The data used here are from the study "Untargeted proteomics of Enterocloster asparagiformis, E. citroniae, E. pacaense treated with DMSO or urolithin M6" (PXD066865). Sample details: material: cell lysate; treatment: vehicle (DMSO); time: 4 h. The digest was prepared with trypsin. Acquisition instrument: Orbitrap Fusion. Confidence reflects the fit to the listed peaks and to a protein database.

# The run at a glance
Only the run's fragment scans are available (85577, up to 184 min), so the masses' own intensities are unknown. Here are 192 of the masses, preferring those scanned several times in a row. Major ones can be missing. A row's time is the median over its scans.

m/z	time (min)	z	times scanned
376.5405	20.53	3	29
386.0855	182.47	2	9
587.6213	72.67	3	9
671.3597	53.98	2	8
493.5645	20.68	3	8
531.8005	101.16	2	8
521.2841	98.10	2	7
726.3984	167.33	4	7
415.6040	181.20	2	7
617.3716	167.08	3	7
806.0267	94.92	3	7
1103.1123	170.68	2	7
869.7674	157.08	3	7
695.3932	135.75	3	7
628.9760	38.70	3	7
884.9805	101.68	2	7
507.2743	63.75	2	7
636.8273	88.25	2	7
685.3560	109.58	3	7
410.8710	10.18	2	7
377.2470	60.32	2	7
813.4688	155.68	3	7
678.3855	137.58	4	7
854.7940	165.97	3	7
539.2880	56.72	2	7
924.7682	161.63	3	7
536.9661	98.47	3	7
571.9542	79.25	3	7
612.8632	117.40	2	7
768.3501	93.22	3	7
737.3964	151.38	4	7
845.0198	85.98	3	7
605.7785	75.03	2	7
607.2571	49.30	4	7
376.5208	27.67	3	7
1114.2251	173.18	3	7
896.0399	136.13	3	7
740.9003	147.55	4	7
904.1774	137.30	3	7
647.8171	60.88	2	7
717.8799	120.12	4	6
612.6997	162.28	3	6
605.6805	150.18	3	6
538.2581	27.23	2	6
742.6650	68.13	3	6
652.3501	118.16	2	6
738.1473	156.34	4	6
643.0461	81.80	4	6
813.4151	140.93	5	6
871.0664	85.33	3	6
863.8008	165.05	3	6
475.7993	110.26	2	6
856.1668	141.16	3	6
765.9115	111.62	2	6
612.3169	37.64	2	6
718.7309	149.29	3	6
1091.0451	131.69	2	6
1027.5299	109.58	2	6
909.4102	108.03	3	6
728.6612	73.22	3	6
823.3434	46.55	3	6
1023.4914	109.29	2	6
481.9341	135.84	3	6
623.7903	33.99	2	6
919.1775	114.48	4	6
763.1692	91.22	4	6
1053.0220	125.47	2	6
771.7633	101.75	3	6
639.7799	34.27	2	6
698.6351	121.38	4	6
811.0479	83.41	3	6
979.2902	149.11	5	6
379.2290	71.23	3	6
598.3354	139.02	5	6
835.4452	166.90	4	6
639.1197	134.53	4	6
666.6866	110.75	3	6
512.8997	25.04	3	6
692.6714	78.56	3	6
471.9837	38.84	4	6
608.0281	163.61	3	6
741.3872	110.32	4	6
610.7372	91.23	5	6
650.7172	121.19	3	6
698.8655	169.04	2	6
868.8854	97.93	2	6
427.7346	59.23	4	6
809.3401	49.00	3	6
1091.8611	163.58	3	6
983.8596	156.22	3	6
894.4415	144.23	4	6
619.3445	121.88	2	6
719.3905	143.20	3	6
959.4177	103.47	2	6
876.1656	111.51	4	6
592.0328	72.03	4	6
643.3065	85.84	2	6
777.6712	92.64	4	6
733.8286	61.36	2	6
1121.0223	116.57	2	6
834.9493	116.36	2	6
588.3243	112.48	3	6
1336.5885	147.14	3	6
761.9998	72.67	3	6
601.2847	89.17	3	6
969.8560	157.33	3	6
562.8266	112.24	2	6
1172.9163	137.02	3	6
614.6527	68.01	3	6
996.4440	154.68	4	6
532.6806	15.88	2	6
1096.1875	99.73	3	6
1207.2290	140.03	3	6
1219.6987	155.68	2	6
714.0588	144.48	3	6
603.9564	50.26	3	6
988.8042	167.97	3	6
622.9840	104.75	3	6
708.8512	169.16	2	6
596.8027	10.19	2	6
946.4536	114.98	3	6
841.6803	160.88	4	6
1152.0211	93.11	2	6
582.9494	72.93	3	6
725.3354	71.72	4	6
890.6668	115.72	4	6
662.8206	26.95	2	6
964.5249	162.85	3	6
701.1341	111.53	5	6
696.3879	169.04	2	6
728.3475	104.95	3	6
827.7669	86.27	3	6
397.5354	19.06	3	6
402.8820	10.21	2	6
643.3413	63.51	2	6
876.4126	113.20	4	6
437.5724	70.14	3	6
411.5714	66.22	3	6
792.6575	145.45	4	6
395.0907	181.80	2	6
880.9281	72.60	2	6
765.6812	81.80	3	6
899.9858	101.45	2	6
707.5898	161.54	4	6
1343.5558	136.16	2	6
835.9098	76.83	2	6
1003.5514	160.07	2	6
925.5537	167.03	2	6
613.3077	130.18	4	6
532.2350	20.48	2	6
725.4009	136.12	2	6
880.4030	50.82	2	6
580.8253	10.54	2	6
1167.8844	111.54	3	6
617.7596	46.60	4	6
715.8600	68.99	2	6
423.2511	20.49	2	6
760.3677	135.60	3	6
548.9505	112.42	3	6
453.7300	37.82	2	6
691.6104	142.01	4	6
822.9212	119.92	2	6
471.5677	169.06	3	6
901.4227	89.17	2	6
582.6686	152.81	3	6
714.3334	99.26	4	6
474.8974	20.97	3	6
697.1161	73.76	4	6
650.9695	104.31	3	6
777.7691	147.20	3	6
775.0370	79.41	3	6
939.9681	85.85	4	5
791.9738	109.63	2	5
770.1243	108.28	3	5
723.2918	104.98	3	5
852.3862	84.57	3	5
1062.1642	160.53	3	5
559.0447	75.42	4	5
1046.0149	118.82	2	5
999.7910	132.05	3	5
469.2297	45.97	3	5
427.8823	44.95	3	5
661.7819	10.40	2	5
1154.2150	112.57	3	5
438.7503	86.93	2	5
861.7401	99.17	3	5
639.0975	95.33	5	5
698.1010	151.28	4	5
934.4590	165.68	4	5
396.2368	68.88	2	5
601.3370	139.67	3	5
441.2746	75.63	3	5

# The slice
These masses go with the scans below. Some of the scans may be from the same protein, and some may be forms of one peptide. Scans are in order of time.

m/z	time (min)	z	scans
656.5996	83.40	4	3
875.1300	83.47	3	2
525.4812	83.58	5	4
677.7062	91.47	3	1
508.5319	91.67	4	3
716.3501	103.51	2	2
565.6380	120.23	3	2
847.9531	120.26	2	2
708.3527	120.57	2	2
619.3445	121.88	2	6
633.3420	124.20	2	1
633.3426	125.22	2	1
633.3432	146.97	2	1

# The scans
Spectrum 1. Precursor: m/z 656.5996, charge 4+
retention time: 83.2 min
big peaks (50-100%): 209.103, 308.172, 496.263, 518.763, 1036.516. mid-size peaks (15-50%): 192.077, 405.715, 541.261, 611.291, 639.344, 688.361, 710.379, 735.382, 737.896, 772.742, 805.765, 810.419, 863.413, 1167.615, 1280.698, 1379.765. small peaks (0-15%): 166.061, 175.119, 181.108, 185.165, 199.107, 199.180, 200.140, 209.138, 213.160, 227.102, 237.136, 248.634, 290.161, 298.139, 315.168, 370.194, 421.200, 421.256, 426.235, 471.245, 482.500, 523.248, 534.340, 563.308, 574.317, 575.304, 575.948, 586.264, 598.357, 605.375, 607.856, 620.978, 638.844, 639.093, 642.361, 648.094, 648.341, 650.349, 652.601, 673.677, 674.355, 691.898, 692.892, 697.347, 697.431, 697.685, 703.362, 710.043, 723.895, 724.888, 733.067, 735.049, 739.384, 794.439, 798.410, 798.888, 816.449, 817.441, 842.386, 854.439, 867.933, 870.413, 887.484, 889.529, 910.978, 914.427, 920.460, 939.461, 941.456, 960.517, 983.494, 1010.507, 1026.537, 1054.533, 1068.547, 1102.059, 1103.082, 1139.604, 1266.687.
Assigned peaks: 175.119 (y1), 181.108 (a2), 185.165 (int. VI-CO), 199.107 (int. PE-CO), 200.140 (int. AK), 209.103 (b2), 209.138 (int. HV-CO), 213.160 (int. VI), 227.102 (int. PE), 237.136 (int. HV), 248.634 (y4++), 290.161 (b3-H2O), 298.139 (int. PEA), 308.172 (b3), 315.168 (int. AKD), 370.194 (y6++), 405.715 (y7++), 421.256 (b4), 426.235 (int. PEAK), 496.263 (y4), 518.763 (y9++), 534.340 (b5), 541.261 (int. PEAKD), 575.304 (y10++), 605.375 (b6), 607.856 (b12++), 611.291 (y5), 638.844 (y23++++), 639.093 (y23++++ isotope), 639.344 (y23++++ 2nd isotope), 673.677 (y18+++), 688.361 (b13++), 697.347 (y19+++), 697.685 (y19+++ isotope), 710.043 (b20+++), 710.379 (b20+++ isotope), 735.049 (y20+++), 735.382 (y20+++ isotope), 737.896 (b14++), 739.384 (y6), 772.742 (y21+++), 794.439 (b15++), 805.765 (y22+++), 810.419 (y7), 867.933 (y15++), 889.529 (b9), 939.461 (y8), 1036.516 (y9), 1102.059 (y20++)
Hits:
1. AHVILAGARPIDC[+58.0055]VIPEAKDPSHR (90%)

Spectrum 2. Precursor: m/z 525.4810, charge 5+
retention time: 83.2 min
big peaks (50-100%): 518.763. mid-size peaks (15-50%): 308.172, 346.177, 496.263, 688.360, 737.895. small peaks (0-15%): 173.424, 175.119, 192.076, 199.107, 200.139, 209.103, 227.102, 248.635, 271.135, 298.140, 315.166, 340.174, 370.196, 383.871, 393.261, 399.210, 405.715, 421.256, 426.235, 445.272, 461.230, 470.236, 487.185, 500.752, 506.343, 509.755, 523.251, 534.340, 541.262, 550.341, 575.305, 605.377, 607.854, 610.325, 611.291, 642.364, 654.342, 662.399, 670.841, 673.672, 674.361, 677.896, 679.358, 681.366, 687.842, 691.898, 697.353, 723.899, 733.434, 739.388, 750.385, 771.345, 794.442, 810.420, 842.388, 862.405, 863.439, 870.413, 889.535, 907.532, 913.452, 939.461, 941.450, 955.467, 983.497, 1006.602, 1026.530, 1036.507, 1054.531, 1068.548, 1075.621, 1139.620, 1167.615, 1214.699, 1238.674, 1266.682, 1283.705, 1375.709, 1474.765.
The same neutral mass as scan 1, in a different charge state and at about the same time. Recurring here: scan 1's y7, y7++, y8, y9, y9++, y10++, y18+++ and y19+++.
Assigned peaks: 175.119 (y1), 199.107 (int. PE-CO), 200.139 (int. AK), 209.103 (b2), 227.102 (int. PE), 248.635 (y4++), 298.140 (int. PEA), 308.172 (b3), 315.166 (int. AKD), 346.177 (y9+++), 370.196 (y6++), 383.871 (y10+++), 393.261 (a4), 399.210 (y3), 405.715 (y7++), 421.256 (b4), 426.235 (int. PEAK), 445.272 (b9++), 461.230 (y8-H2O++), 470.236 (y8++), 487.185 (int. PIDC[+58.0055]), 496.263 (y4), 506.343 (a5), 509.755 (y9-H2O++), 518.763 (y9++), 534.340 (b5), 541.262 (int. PEAKD), 550.341 (b11++), 575.305 (y10++), 605.377 (b6), 607.854 (b12++), 611.291 (y5), 662.399 (b7), 673.672 (y18+++), 679.358 (b13-H2O++), 688.360 (b13++), 697.353 (y19+++), 733.434 (b8), 737.895 (b14++), 739.388 (y6), 794.442 (b15++), 810.420 (y7), 889.535 (b9), 939.461 (y8), 1036.507 (y9), 1214.699 (b12), 1375.709 (b13)
Hits:
1. AHVILAGARPIDC[+58.0055]VIPEAKDPSHR (90%)

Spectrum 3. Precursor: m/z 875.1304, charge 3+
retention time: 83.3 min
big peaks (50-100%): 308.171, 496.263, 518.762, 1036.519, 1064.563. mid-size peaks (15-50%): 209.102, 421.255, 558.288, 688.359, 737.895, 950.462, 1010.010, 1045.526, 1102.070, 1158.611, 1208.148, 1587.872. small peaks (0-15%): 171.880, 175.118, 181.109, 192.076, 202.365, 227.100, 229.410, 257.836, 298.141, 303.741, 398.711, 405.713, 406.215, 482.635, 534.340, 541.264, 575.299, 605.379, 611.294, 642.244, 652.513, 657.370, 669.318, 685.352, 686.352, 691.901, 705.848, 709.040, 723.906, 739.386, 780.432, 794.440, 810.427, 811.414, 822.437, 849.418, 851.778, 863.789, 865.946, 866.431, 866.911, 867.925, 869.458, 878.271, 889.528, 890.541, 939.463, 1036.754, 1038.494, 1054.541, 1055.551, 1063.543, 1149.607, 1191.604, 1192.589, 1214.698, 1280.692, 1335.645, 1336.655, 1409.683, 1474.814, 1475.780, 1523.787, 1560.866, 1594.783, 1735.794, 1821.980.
The same neutral mass as scan 1, at another charge and at about the same time. Recurring here: scan 1's y7, y7++, y8, y9, y9++, y10++, y15++ and y20++.
Assigned peaks: 175.118 (y1), 181.109 (a2), 209.102 (b2), 298.141 (int. PEA), 308.171 (b3), 405.713 (y7++), 421.255 (b4), 496.263 (y4), 518.762 (y9++), 534.340 (b5), 541.264 (int. PEAKD), 575.299 (y10++), 605.379 (b6), 611.294 (y5), 688.359 (b13++), 737.895 (b14++), 739.386 (y6), 794.440 (b15++), 810.427 (y7), 867.925 (y15++), 869.458 (p-NH3+++), 889.528 (b9), 939.463 (y8), 1010.010 (y18++), 1036.519 (y9), 1045.526 (y19++), 1055.551 (b20-H2O++), 1064.563 (b20++), 1102.070 (y20++), 1149.607 (y10), 1158.611 (y21++), 1208.148 (y22++), 1214.698 (b12), 1409.683 (y12), 1587.872 (b15)
Hits:
1. AHVILAGARPIDC[+58.0055]VIPEAKDPSHR (90%)

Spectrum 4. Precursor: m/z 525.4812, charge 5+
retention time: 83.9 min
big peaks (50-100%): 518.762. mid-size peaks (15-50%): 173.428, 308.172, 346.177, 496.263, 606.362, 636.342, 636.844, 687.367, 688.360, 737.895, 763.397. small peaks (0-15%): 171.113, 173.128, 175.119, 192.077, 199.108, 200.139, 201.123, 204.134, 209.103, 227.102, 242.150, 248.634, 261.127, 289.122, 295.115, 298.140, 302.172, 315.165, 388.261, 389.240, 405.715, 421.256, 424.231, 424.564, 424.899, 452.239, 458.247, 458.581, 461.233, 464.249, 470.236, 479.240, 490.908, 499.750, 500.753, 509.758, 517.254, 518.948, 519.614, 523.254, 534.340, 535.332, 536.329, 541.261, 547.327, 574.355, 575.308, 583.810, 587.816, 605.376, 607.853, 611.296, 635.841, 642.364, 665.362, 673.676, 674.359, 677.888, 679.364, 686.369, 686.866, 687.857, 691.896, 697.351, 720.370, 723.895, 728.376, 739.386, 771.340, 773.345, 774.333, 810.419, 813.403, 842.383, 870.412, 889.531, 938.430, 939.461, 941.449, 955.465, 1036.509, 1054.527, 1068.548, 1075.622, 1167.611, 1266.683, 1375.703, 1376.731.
Same neutral mass as scan 3, at another charge. The peaks in common include scan 3's y4, y6, y7, y7++, y8, y9, y9++ and y10++.
Assigned peaks: 175.119 (y1), 199.108 (int. PE-CO), 200.139 (int. AK), 209.103 (b2), 227.102 (int. PE), 242.150 (int. LAG), 248.634 (y4++), 298.140 (int. PEA), 308.172 (b3), 315.165 (int. AKD), 346.177 (y9+++), 405.715 (y7++), 421.256 (b4), 461.233 (y8-H2O++), 470.236 (y8++), 479.240 (y4-NH3), 496.263 (y4), 509.758 (y9-H2O++), 518.762 (y9++), 534.340 (b5), 541.261 (int. PEAKD), 575.308 (y10++), 605.376 (b6), 607.853 (b12++), 673.676 (y18+++), 688.360 (b13++), 697.351 (y19+++), 737.895 (b14++), 739.386 (y6), 810.419 (y7), 889.531 (b9), 939.461 (y8), 1036.509 (y9), 1375.703 (b13)
Hits:
1. AHVILAGARPIDC[+58.0055]VIPEAKDPSHR (90%)

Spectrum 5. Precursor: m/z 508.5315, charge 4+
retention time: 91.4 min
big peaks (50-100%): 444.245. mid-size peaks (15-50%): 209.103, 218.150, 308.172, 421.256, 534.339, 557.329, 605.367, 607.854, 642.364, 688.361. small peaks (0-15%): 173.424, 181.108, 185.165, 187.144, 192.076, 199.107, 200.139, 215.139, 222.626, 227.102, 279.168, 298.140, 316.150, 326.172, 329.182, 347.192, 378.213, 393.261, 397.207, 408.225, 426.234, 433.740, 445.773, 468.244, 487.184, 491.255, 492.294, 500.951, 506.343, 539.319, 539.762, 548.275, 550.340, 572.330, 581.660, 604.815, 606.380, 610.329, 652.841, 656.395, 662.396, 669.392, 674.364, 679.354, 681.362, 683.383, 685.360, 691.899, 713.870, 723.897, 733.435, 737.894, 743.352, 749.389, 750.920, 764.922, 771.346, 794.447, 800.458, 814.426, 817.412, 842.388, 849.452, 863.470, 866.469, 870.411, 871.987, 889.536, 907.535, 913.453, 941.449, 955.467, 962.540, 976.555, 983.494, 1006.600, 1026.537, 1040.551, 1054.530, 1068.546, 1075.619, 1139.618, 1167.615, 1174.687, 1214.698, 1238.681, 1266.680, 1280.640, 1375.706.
Relative to scan 2, this peptide measures about 592.27 Da lighter. Shared peaks include that scan's b8, b9, b11++, b12, b12++, b13, b13++ and b14++. Shifted by that mass, divided by the ion's charge: that scan's y7 to 218.150 (y2 here), y8 to 347.192 (y3 here), y9 to 444.245 (y4 here), y9++ to 222.626 (y4++ here), y10++ to 279.168 (y5++ here).
Assigned peaks: 181.108 (a2), 199.107 (int. PE-CO), 200.139 (y2-H2O), 209.103 (b2), 218.150 (y2), 222.626 (y4++), 227.102 (int. PE), 279.168 (y5++), 298.140 (int. PEA), 308.172 (b3), 326.172 (int. PID), 329.182 (y3-H2O), 347.192 (y3), 393.261 (a4), 421.256 (b4), 426.234 (y4-H2O), 444.245 (y4), 487.184 (int. PIDC[+58.0055]), 506.343 (a5), 534.339 (b5), 539.319 (y5-H2O), 550.340 (b11++), 557.329 (y5), 607.854 (b12++), 656.395 (y6), 662.396 (b7), 679.354 (b13-H2O++), 685.360 (y12++), 688.361 (b13++), 713.870 (y13++), 733.435 (b8), 737.894 (b14++), 749.389 (y14++), 817.412 (y7), 889.536 (b9), 1214.698 (b12), 1375.706 (b13)
Hits:
1. AHVILAGARPIDC[+58.0055]VIPEAK (90%)

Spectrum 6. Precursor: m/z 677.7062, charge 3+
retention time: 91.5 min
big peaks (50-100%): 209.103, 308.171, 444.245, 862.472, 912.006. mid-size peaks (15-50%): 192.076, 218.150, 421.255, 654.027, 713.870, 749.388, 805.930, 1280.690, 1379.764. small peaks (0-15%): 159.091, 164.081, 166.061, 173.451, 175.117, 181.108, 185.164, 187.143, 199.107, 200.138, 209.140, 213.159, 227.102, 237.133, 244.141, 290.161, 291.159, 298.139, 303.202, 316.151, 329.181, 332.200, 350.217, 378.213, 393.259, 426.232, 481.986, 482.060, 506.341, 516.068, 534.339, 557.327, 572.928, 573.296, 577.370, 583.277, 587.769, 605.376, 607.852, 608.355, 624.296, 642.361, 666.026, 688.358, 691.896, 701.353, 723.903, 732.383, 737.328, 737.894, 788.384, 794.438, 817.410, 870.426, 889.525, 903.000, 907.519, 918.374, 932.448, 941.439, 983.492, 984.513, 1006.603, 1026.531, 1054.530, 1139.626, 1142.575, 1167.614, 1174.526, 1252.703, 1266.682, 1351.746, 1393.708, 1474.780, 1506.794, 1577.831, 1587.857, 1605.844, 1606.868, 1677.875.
The same neutral mass as scan 5, at another charge and at about the same time. The peaks in common include that scan's b13++, b14++, y2, y4, y5, y7, y13++ and y14++.
Assigned peaks: 181.108 (a2), 185.164 (int. VI-CO), 199.107 (int. PE-CO), 200.138 (y2-H2O), 209.103 (b2), 209.140 (int. HV-CO), 213.159 (int. VI), 218.150 (y2), 227.102 (int. PE), 237.133 (int. HV), 290.161 (b3-H2O), 298.139 (int. PEA), 308.171 (b3), 329.181 (y3-H2O), 350.217 (int. HVI), 393.259 (a4), 421.255 (b4), 426.232 (y4-H2O), 444.245 (y4), 506.341 (a5), 534.339 (b5), 557.327 (y5), 605.376 (b6), 607.852 (b12++), 608.355 (b12++ isotope), 654.027 (y18+++), 688.358 (b13++), 713.870 (y13++), 737.894 (b14++), 749.388 (y14++), 794.438 (b15++), 805.930 (y15++), 817.410 (y7), 862.472 (y16++), 903.000 (y17-H2O++), 912.006 (y17++), 1142.575 (y10), 1474.780 (b14), 1587.857 (b15)
Hits:
1. AHVILAGARPIDC[+58.0055]VIPEAK (90%)

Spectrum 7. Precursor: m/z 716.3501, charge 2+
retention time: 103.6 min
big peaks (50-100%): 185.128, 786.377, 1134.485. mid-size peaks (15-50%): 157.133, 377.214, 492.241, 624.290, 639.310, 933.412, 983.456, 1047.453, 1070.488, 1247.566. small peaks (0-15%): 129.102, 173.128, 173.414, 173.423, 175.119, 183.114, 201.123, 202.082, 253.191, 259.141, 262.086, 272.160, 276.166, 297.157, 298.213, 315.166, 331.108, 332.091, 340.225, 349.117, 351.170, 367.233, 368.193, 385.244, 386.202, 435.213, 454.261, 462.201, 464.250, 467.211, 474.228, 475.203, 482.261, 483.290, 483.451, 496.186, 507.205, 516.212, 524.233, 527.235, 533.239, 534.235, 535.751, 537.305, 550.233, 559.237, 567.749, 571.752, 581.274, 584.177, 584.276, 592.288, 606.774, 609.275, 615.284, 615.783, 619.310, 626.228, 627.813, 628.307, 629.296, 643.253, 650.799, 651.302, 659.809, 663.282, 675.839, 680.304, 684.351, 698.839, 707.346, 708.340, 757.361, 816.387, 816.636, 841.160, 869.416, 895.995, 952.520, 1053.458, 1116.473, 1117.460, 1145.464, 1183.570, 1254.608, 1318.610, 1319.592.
Assigned peaks: 157.133 (a2), 173.128 (int. IS-CO), 175.119 (y1), 183.114 (int. IS-H2O), 185.128 (b2), 201.123 (int. IS), 202.082 (int. SN), 259.141 (y2-NH3), 262.086 (int. NM(ox)), 272.160 (int. AIS), 276.166 (y2), 297.157 (int. ISN-H2O), 298.213 (b3), 315.166 (int. ISN), 331.108 (int. SNM(ox)-H2O), 349.117 (int. SNM(ox)), 367.233 (b4-H2O), 377.214 (y3), 385.244 (b4), 386.202 (int. AISN), 435.213 (y7-CH4SO++), 462.201 (int. ISNM(ox)), 467.211 (y7++), 474.228 (y4-H2O), 482.261 (b5-NH3), 492.241 (y4), 496.186 (int. SNM(ox)F), 524.233 (y8++), 535.751 (y9-CH4SO++), 559.237 (y9-NH3++), 567.749 (y9++), 592.288 (y10-CH4SO++), 615.284 (y10-H2O++), 624.290 (y10++), 627.813 (y11-CH4SO++), 628.307 (b6-H2O), 629.296 (b6-NH3), 639.310 (y5), 650.799 (y11-H2O++), 651.302 (y11-H2O++ isotope), 659.809 (y11++), 684.351 (p-CH4SO++), 707.346 (p-H2O++), 786.377 (y6), 869.416 (y7-CH4SO), 933.412 (y7), 983.456 (y8-CH4SO), 1047.453 (y8), 1070.488 (y9-CH4SO), 1116.473 (y9-H2O), 1117.460 (y9-NH3), 1134.485 (y9), 1183.570 (y10-CH4SO), 1247.566 (y10), 1254.608 (y11-CH4SO), 1318.610 (y11)
Hits:
1. IAISNM(ox)FFDTTR (99%)

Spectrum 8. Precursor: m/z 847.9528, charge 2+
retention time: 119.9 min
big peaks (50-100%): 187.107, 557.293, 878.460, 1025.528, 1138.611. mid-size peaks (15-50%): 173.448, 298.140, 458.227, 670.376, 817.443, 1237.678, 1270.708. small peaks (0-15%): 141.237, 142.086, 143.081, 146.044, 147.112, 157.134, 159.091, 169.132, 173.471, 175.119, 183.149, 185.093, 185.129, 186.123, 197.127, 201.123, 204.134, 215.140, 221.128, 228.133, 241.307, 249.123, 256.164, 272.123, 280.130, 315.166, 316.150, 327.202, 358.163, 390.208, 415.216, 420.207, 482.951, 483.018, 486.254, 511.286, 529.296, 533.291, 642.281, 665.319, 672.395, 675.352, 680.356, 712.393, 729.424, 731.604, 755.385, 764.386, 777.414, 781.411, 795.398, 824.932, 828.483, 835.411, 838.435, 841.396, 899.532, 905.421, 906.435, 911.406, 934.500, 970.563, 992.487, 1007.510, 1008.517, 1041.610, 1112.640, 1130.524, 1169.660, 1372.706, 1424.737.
Assigned peaks: 143.081 (b2), 147.112 (y1), 186.123 (y2-H2O), 187.107 (y2-NH3), 201.123 (int. LS), 204.134 (y2), 221.128 (int. TF-CO), 249.123 (int. TF), 272.123 (b3), 315.166 (y3-H2O), 316.150 (y3-NH3), 415.216 (int. EK(cm)V), 420.207 (y4), 458.227 (b4), 486.254 (int. AEK(cm)V), 529.296 (a5), 533.291 (y5), 557.293 (b5), 670.376 (b6), 680.356 (y6), 712.393 (y12++), 764.386 (y7-NH3), 781.411 (y7), 817.443 (b7), 878.460 (y8), 1007.510 (y9-H2O), 1008.517 (y9-H2O isotope), 1025.528 (y9), 1138.611 (y10), 1237.678 (y11)
Hits:
1. AAEK(cm)VLFPTFLSEGK (75%)

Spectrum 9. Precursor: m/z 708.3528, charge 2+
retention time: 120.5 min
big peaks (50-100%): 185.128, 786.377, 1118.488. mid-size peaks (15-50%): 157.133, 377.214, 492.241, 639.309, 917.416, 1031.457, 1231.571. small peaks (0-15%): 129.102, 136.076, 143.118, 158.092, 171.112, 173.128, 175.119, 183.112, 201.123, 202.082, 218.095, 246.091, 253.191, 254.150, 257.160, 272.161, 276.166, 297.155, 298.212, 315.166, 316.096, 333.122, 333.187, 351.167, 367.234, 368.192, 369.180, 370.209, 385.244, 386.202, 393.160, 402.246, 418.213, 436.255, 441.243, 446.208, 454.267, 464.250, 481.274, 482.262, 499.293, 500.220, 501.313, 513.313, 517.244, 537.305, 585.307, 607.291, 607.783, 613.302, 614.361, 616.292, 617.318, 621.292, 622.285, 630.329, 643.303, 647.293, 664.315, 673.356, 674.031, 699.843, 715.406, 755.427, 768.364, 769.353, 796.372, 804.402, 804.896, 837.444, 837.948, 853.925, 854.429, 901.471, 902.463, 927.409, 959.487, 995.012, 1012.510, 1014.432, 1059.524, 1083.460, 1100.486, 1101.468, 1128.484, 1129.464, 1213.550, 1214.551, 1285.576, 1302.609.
Compared with scan 7, the neutral mass is about 15.99 Da lighter. Shared peaks include that scan's b3, b4, y1, y2, y3, y4, y5 and y6. Shifted by that mass, divided by the ion's charge: scan 7's y7 to 917.416, y8 to 1031.457, y9 to 1118.488, y10 to 1231.571, y10++ to 616.292.
Assigned peaks: 157.133 (a2), 158.092 (y1-NH3), 173.128 (int. IS-CO), 175.119 (y1), 183.112 (int. IS-H2O), 185.128 (b2), 201.123 (int. IS), 202.082 (int. SN), 218.095 (int. NM-CO), 246.091 (int. NM), 254.150 (int. AIS-H2O), 272.161 (int. AIS), 276.166 (y2), 297.155 (int. ISN-H2O), 298.212 (b3), 315.166 (int. ISN), 333.122 (int. SNM), 367.234 (b4-H2O), 377.214 (y3), 385.244 (b4), 386.202 (int. AISN), 393.160 (int. NMF), 446.208 (int. ISNM), 481.274 (b5-H2O), 482.262 (b5-NH3), 492.241 (y4), 607.291 (y10-H2O++), 607.783 (y10-NH3++), 613.302 (b6-NH3), 616.292 (y10++), 621.292 (y5-H2O), 622.285 (y5-NH3), 630.329 (b6), 639.309 (y5), 699.843 (p-NH3++), 768.364 (y6-H2O), 769.353 (y6-NH3), 786.377 (y6), 917.416 (y7), 1014.432 (y8-NH3), 1031.457 (y8), 1100.486 (y9-H2O), 1101.468 (y9-NH3), 1118.488 (y9), 1214.551 (y10-NH3), 1231.571 (y10), 1285.576 (y11-NH3), 1302.609 (y11)
Hits:
1. IAISNMFFDTTR (99%)

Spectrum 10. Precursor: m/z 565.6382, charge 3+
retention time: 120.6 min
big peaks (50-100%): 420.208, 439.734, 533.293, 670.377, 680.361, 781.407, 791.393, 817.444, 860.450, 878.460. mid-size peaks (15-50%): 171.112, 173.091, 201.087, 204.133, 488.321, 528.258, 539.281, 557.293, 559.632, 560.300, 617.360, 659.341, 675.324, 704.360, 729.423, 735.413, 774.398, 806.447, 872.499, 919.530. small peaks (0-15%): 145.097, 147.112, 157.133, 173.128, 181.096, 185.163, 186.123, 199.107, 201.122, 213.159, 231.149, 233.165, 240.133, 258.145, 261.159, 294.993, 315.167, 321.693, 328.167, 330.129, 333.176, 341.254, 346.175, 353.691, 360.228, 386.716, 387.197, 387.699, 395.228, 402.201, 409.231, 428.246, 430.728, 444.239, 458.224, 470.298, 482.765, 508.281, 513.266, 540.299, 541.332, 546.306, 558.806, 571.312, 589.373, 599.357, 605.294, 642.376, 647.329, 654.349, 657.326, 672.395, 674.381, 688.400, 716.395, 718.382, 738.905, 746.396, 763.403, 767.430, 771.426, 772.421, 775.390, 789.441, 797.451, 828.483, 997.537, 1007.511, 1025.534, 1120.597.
Assigned peaks: no assignments
Hits: no peptide assigned

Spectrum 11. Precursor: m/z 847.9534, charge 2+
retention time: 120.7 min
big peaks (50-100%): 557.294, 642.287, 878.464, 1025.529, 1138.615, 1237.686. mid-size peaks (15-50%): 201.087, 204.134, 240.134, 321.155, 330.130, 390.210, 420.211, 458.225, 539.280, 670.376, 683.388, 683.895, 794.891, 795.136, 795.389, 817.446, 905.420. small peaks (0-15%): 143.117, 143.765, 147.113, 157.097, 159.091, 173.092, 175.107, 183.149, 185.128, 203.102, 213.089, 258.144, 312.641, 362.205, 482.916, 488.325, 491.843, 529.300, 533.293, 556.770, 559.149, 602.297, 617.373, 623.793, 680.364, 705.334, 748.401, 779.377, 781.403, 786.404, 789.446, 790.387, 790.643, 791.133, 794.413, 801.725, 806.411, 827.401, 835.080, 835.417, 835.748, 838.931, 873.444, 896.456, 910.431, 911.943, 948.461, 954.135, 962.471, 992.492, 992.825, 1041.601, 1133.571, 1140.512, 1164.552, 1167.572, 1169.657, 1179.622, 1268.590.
Assigned peaks: no assignments
Hits: no reliable match

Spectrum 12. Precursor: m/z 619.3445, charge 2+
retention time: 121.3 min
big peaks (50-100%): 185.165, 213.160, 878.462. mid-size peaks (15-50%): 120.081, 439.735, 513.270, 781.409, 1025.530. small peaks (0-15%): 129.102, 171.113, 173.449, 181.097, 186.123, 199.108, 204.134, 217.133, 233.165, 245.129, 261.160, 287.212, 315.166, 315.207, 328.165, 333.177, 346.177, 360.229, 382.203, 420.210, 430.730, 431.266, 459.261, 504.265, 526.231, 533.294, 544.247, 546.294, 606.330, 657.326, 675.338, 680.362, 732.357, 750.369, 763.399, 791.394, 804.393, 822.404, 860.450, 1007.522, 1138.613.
Assigned peaks: 120.081 (F immonium), 129.102 (y1-H2O), 171.113 (int. PT-CO), 181.097 (int. PT-H2O), 185.165 (a2), 186.123 (y2-H2O), 199.108 (int. PT), 204.134 (y2), 213.160 (b2), 217.133 (int. FP-CO), 233.165 (int. LF-CO), 245.129 (int. FP), 261.160 (int. LF), 315.166 (y3-H2O), 328.165 (int. FPT-H2O), 333.177 (y3), 346.177 (int. FPT), 360.229 (b3), 382.203 (y7-H2O++), 420.210 (y4), 430.730 (y8-H2O++), 439.735 (y8++), 459.261 (int. LFPT), 504.265 (y9-H2O++), 513.270 (y9++), 533.294 (y5), 546.294 (int. PTFLS), 675.338 (int. PTFLSE), 680.362 (y6), 763.399 (y7-H2O), 781.409 (y7), 860.450 (y8-H2O), 878.462 (y8), 1007.522 (y9-H2O), 1025.530 (y9), 1138.613 (y10)
Hits:
1. VLFPTFLSEGK (99%)

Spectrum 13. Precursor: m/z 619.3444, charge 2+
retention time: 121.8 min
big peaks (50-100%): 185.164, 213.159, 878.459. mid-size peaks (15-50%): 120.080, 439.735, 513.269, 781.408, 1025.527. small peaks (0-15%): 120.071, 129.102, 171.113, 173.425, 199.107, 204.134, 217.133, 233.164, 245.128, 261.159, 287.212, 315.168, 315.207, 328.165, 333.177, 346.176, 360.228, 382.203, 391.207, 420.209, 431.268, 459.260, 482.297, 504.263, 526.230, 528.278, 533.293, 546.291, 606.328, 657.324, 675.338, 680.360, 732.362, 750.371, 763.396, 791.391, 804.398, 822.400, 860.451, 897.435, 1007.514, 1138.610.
The same precursor as scan 12 and at about the same time. Recurring here: that scan's y5, y6, y7, y8, y8++, y9, y9++ and y10.
Assigned peaks: 120.080 (F immonium), 129.102 (y1-H2O), 171.113 (int. PT-CO), 185.164 (a2), 199.107 (int. PT), 204.134 (y2), 213.159 (b2), 217.133 (int. FP-CO), 233.164 (int. LF-CO), 245.128 (int. FP), 261.159 (int. LF), 315.168 (y3-H2O), 328.165 (int. FPT-H2O), 333.177 (y3), 346.176 (int. FPT), 360.228 (b3), 382.203 (y7-H2O++), 391.207 (y7++), 420.209 (y4), 439.735 (y8++), 459.260 (int. LFPT), 504.263 (y9-H2O++), 513.269 (y9++), 533.293 (y5), 546.291 (int. PTFLS), 675.338 (int. PTFLSE), 680.360 (y6), 763.396 (y7-H2O), 781.408 (y7), 860.451 (y8-H2O), 878.459 (y8), 1007.514 (y9-H2O), 1025.527 (y9), 1138.610 (y10)
Hits:
1. VLFPTFLSEGK (99%)

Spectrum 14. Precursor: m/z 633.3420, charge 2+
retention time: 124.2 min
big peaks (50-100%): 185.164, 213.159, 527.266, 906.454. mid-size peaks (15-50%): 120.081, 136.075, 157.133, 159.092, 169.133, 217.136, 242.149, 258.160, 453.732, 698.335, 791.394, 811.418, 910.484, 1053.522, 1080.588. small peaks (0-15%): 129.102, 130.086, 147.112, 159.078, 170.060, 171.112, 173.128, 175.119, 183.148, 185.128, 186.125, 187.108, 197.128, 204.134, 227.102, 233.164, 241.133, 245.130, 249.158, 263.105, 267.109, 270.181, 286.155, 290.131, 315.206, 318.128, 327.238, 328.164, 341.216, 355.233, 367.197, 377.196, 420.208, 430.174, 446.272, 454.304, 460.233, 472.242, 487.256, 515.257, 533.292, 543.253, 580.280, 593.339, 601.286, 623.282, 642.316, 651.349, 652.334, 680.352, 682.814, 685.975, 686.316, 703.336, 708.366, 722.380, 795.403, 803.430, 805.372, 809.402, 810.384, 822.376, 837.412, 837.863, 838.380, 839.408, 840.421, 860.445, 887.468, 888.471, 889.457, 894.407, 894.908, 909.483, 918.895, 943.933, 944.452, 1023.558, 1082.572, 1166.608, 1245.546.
Against scan 12, the neutral mass is about 27.99 Da heavier. Recurring here: scan 12's b2, y2, y4 and y5. Shifted by that mass, divided by the ion's charge: that scan's y7 to 809.402, y8 to 906.454, y8++ to 453.732, y9 to 1053.522, y9++ to 527.266.
Assigned peaks: 120.081 (F immonium), 129.102 (y1-H2O), 130.086 (y1-NH3), 147.112 (y1), 185.164 (a2), 186.125 (y2-H2O), 187.108 (y2-NH3), 204.134 (y2), 213.159 (b2), 227.102 (int. PT(fo)), 245.130 (int. FP), 420.208 (y4), 453.732 (y8++), 487.256 (int. LFPT(fo)), 527.266 (y9++), 533.292 (y5), 791.394 (y7-H2O), 809.402 (y7), 906.454 (y8), 1053.522 (y9), 1166.608 (y10)
Hits:
1. VLFPT(fo)FLSEGK (90%)

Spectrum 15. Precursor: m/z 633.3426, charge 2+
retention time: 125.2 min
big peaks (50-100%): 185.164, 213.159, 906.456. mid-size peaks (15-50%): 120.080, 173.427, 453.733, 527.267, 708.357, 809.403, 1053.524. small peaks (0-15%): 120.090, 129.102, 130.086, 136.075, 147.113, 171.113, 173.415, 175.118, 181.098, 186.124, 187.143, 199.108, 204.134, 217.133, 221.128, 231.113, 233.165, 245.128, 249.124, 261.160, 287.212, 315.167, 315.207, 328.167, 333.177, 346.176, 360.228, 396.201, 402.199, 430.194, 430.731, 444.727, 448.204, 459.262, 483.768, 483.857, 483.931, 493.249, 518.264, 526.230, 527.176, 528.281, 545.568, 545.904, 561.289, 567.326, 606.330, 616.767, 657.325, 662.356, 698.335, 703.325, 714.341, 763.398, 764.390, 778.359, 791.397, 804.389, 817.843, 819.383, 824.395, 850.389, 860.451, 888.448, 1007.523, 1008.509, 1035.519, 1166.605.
The same precursor as scan 14. A modification may sit on another residue here, which would move the fragments between the two sites. The peaks in common include that scan's y1, y2, y7, y8, y8++, y9, y9++ and y10.
Assigned peaks: 120.080 (F immonium), 129.102 (y1-H2O), 130.086 (y1-NH3), 147.113 (y1), 171.113 (int. PT-CO), 181.098 (int. PT-H2O), 185.164 (a2), 186.124 (y2-H2O), 199.108 (int. PT), 204.134 (y2), 213.159 (b2), 217.133 (int. FP-CO), 221.128 (int. TF-CO), 231.113 (int. TF-H2O), 233.165 (int. LF-CO), 245.128 (int. FP), 249.124 (int. TF), 261.160 (int. LF), 315.167 (y3-H2O), 328.167 (int. FPT-H2O), 333.177 (y3), 346.176 (int. FPT), 360.228 (b3), 396.201 (y7-H2O++), 430.194 (y4-H2O), 444.727 (y8-H2O++), 448.204 (y4), 453.733 (y8++), 459.262 (int. LFPT), 518.264 (y9-H2O++), 527.267 (y9++), 561.289 (y5), 703.325 (int. PTFLS(fo)E), 708.357 (y6), 791.397 (y7-H2O), 809.403 (y7), 888.448 (y8-H2O), 906.456 (y8), 1035.519 (y9-H2O), 1053.524 (y9), 1166.605 (y10)
Hits:
1. VLFPTFLS(fo)EGK (90%)

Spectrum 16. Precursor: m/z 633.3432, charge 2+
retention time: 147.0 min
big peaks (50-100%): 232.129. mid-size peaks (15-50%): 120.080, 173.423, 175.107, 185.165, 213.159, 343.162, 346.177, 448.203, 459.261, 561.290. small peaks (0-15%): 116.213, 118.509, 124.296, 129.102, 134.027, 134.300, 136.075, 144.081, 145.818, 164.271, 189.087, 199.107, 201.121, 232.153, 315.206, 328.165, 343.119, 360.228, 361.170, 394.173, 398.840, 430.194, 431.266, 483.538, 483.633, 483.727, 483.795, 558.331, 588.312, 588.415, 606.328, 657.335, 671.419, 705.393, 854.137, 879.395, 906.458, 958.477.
Assigned peaks: no assignments
Hits: unknown

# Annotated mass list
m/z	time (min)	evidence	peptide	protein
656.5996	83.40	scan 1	AHVILAGARPIDC[+58.0055]VIPEAKDPSHR	Tryptophanase (A0A3E2VBV3)
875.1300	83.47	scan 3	AHVILAGARPIDC[+58.0055]VIPEAKDPSHR	Tryptophanase (A0A3E2VBV3)
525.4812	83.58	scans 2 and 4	AHVILAGARPIDC[+58.0055]VIPEAKDPSHR	Tryptophanase (A0A3E2VBV3)
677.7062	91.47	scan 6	AHVILAGARPIDC[+58.0055]VIPEAK	Tryptophanase (A0A3E2VBV3)
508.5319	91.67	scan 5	AHVILAGARPIDC[+58.0055]VIPEAK	Tryptophanase (A0A3E2VBV3)
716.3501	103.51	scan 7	IAISNM(ox)FFDTTR	Tryptophanase (A0A3E2VBV3)
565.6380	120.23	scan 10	not assigned	-
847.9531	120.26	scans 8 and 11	AAEK(cm)VLFPTFLSEGK (uncertain)	Tryptophanase (A0A3E2VBV3), if the peptide is right
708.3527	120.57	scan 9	IAISNMFFDTTR	Tryptophanase (A0A3E2VBV3)
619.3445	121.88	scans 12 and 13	VLFPTFLSEGK	Tryptophanase (A0A3E2VBV3)
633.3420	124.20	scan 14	VLFPT(fo)FLSEGK	Tryptophanase (A0A3E2VBV3)
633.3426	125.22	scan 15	VLFPTFLS(fo)EGK	Tryptophanase (A0A3E2VBV3)
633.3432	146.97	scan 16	not assigned	-

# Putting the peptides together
- Scans 1, 2, 3, 4, 5, 6, 7, 9, 12, 13, 14 and 15: 4 peptides of Tryptophanase (ABID13_005285, A0A3E2VBV3, Enterocloster citroniae). These scans cover residues 107-153 of its 463 residues. Scan 8 may belong here too.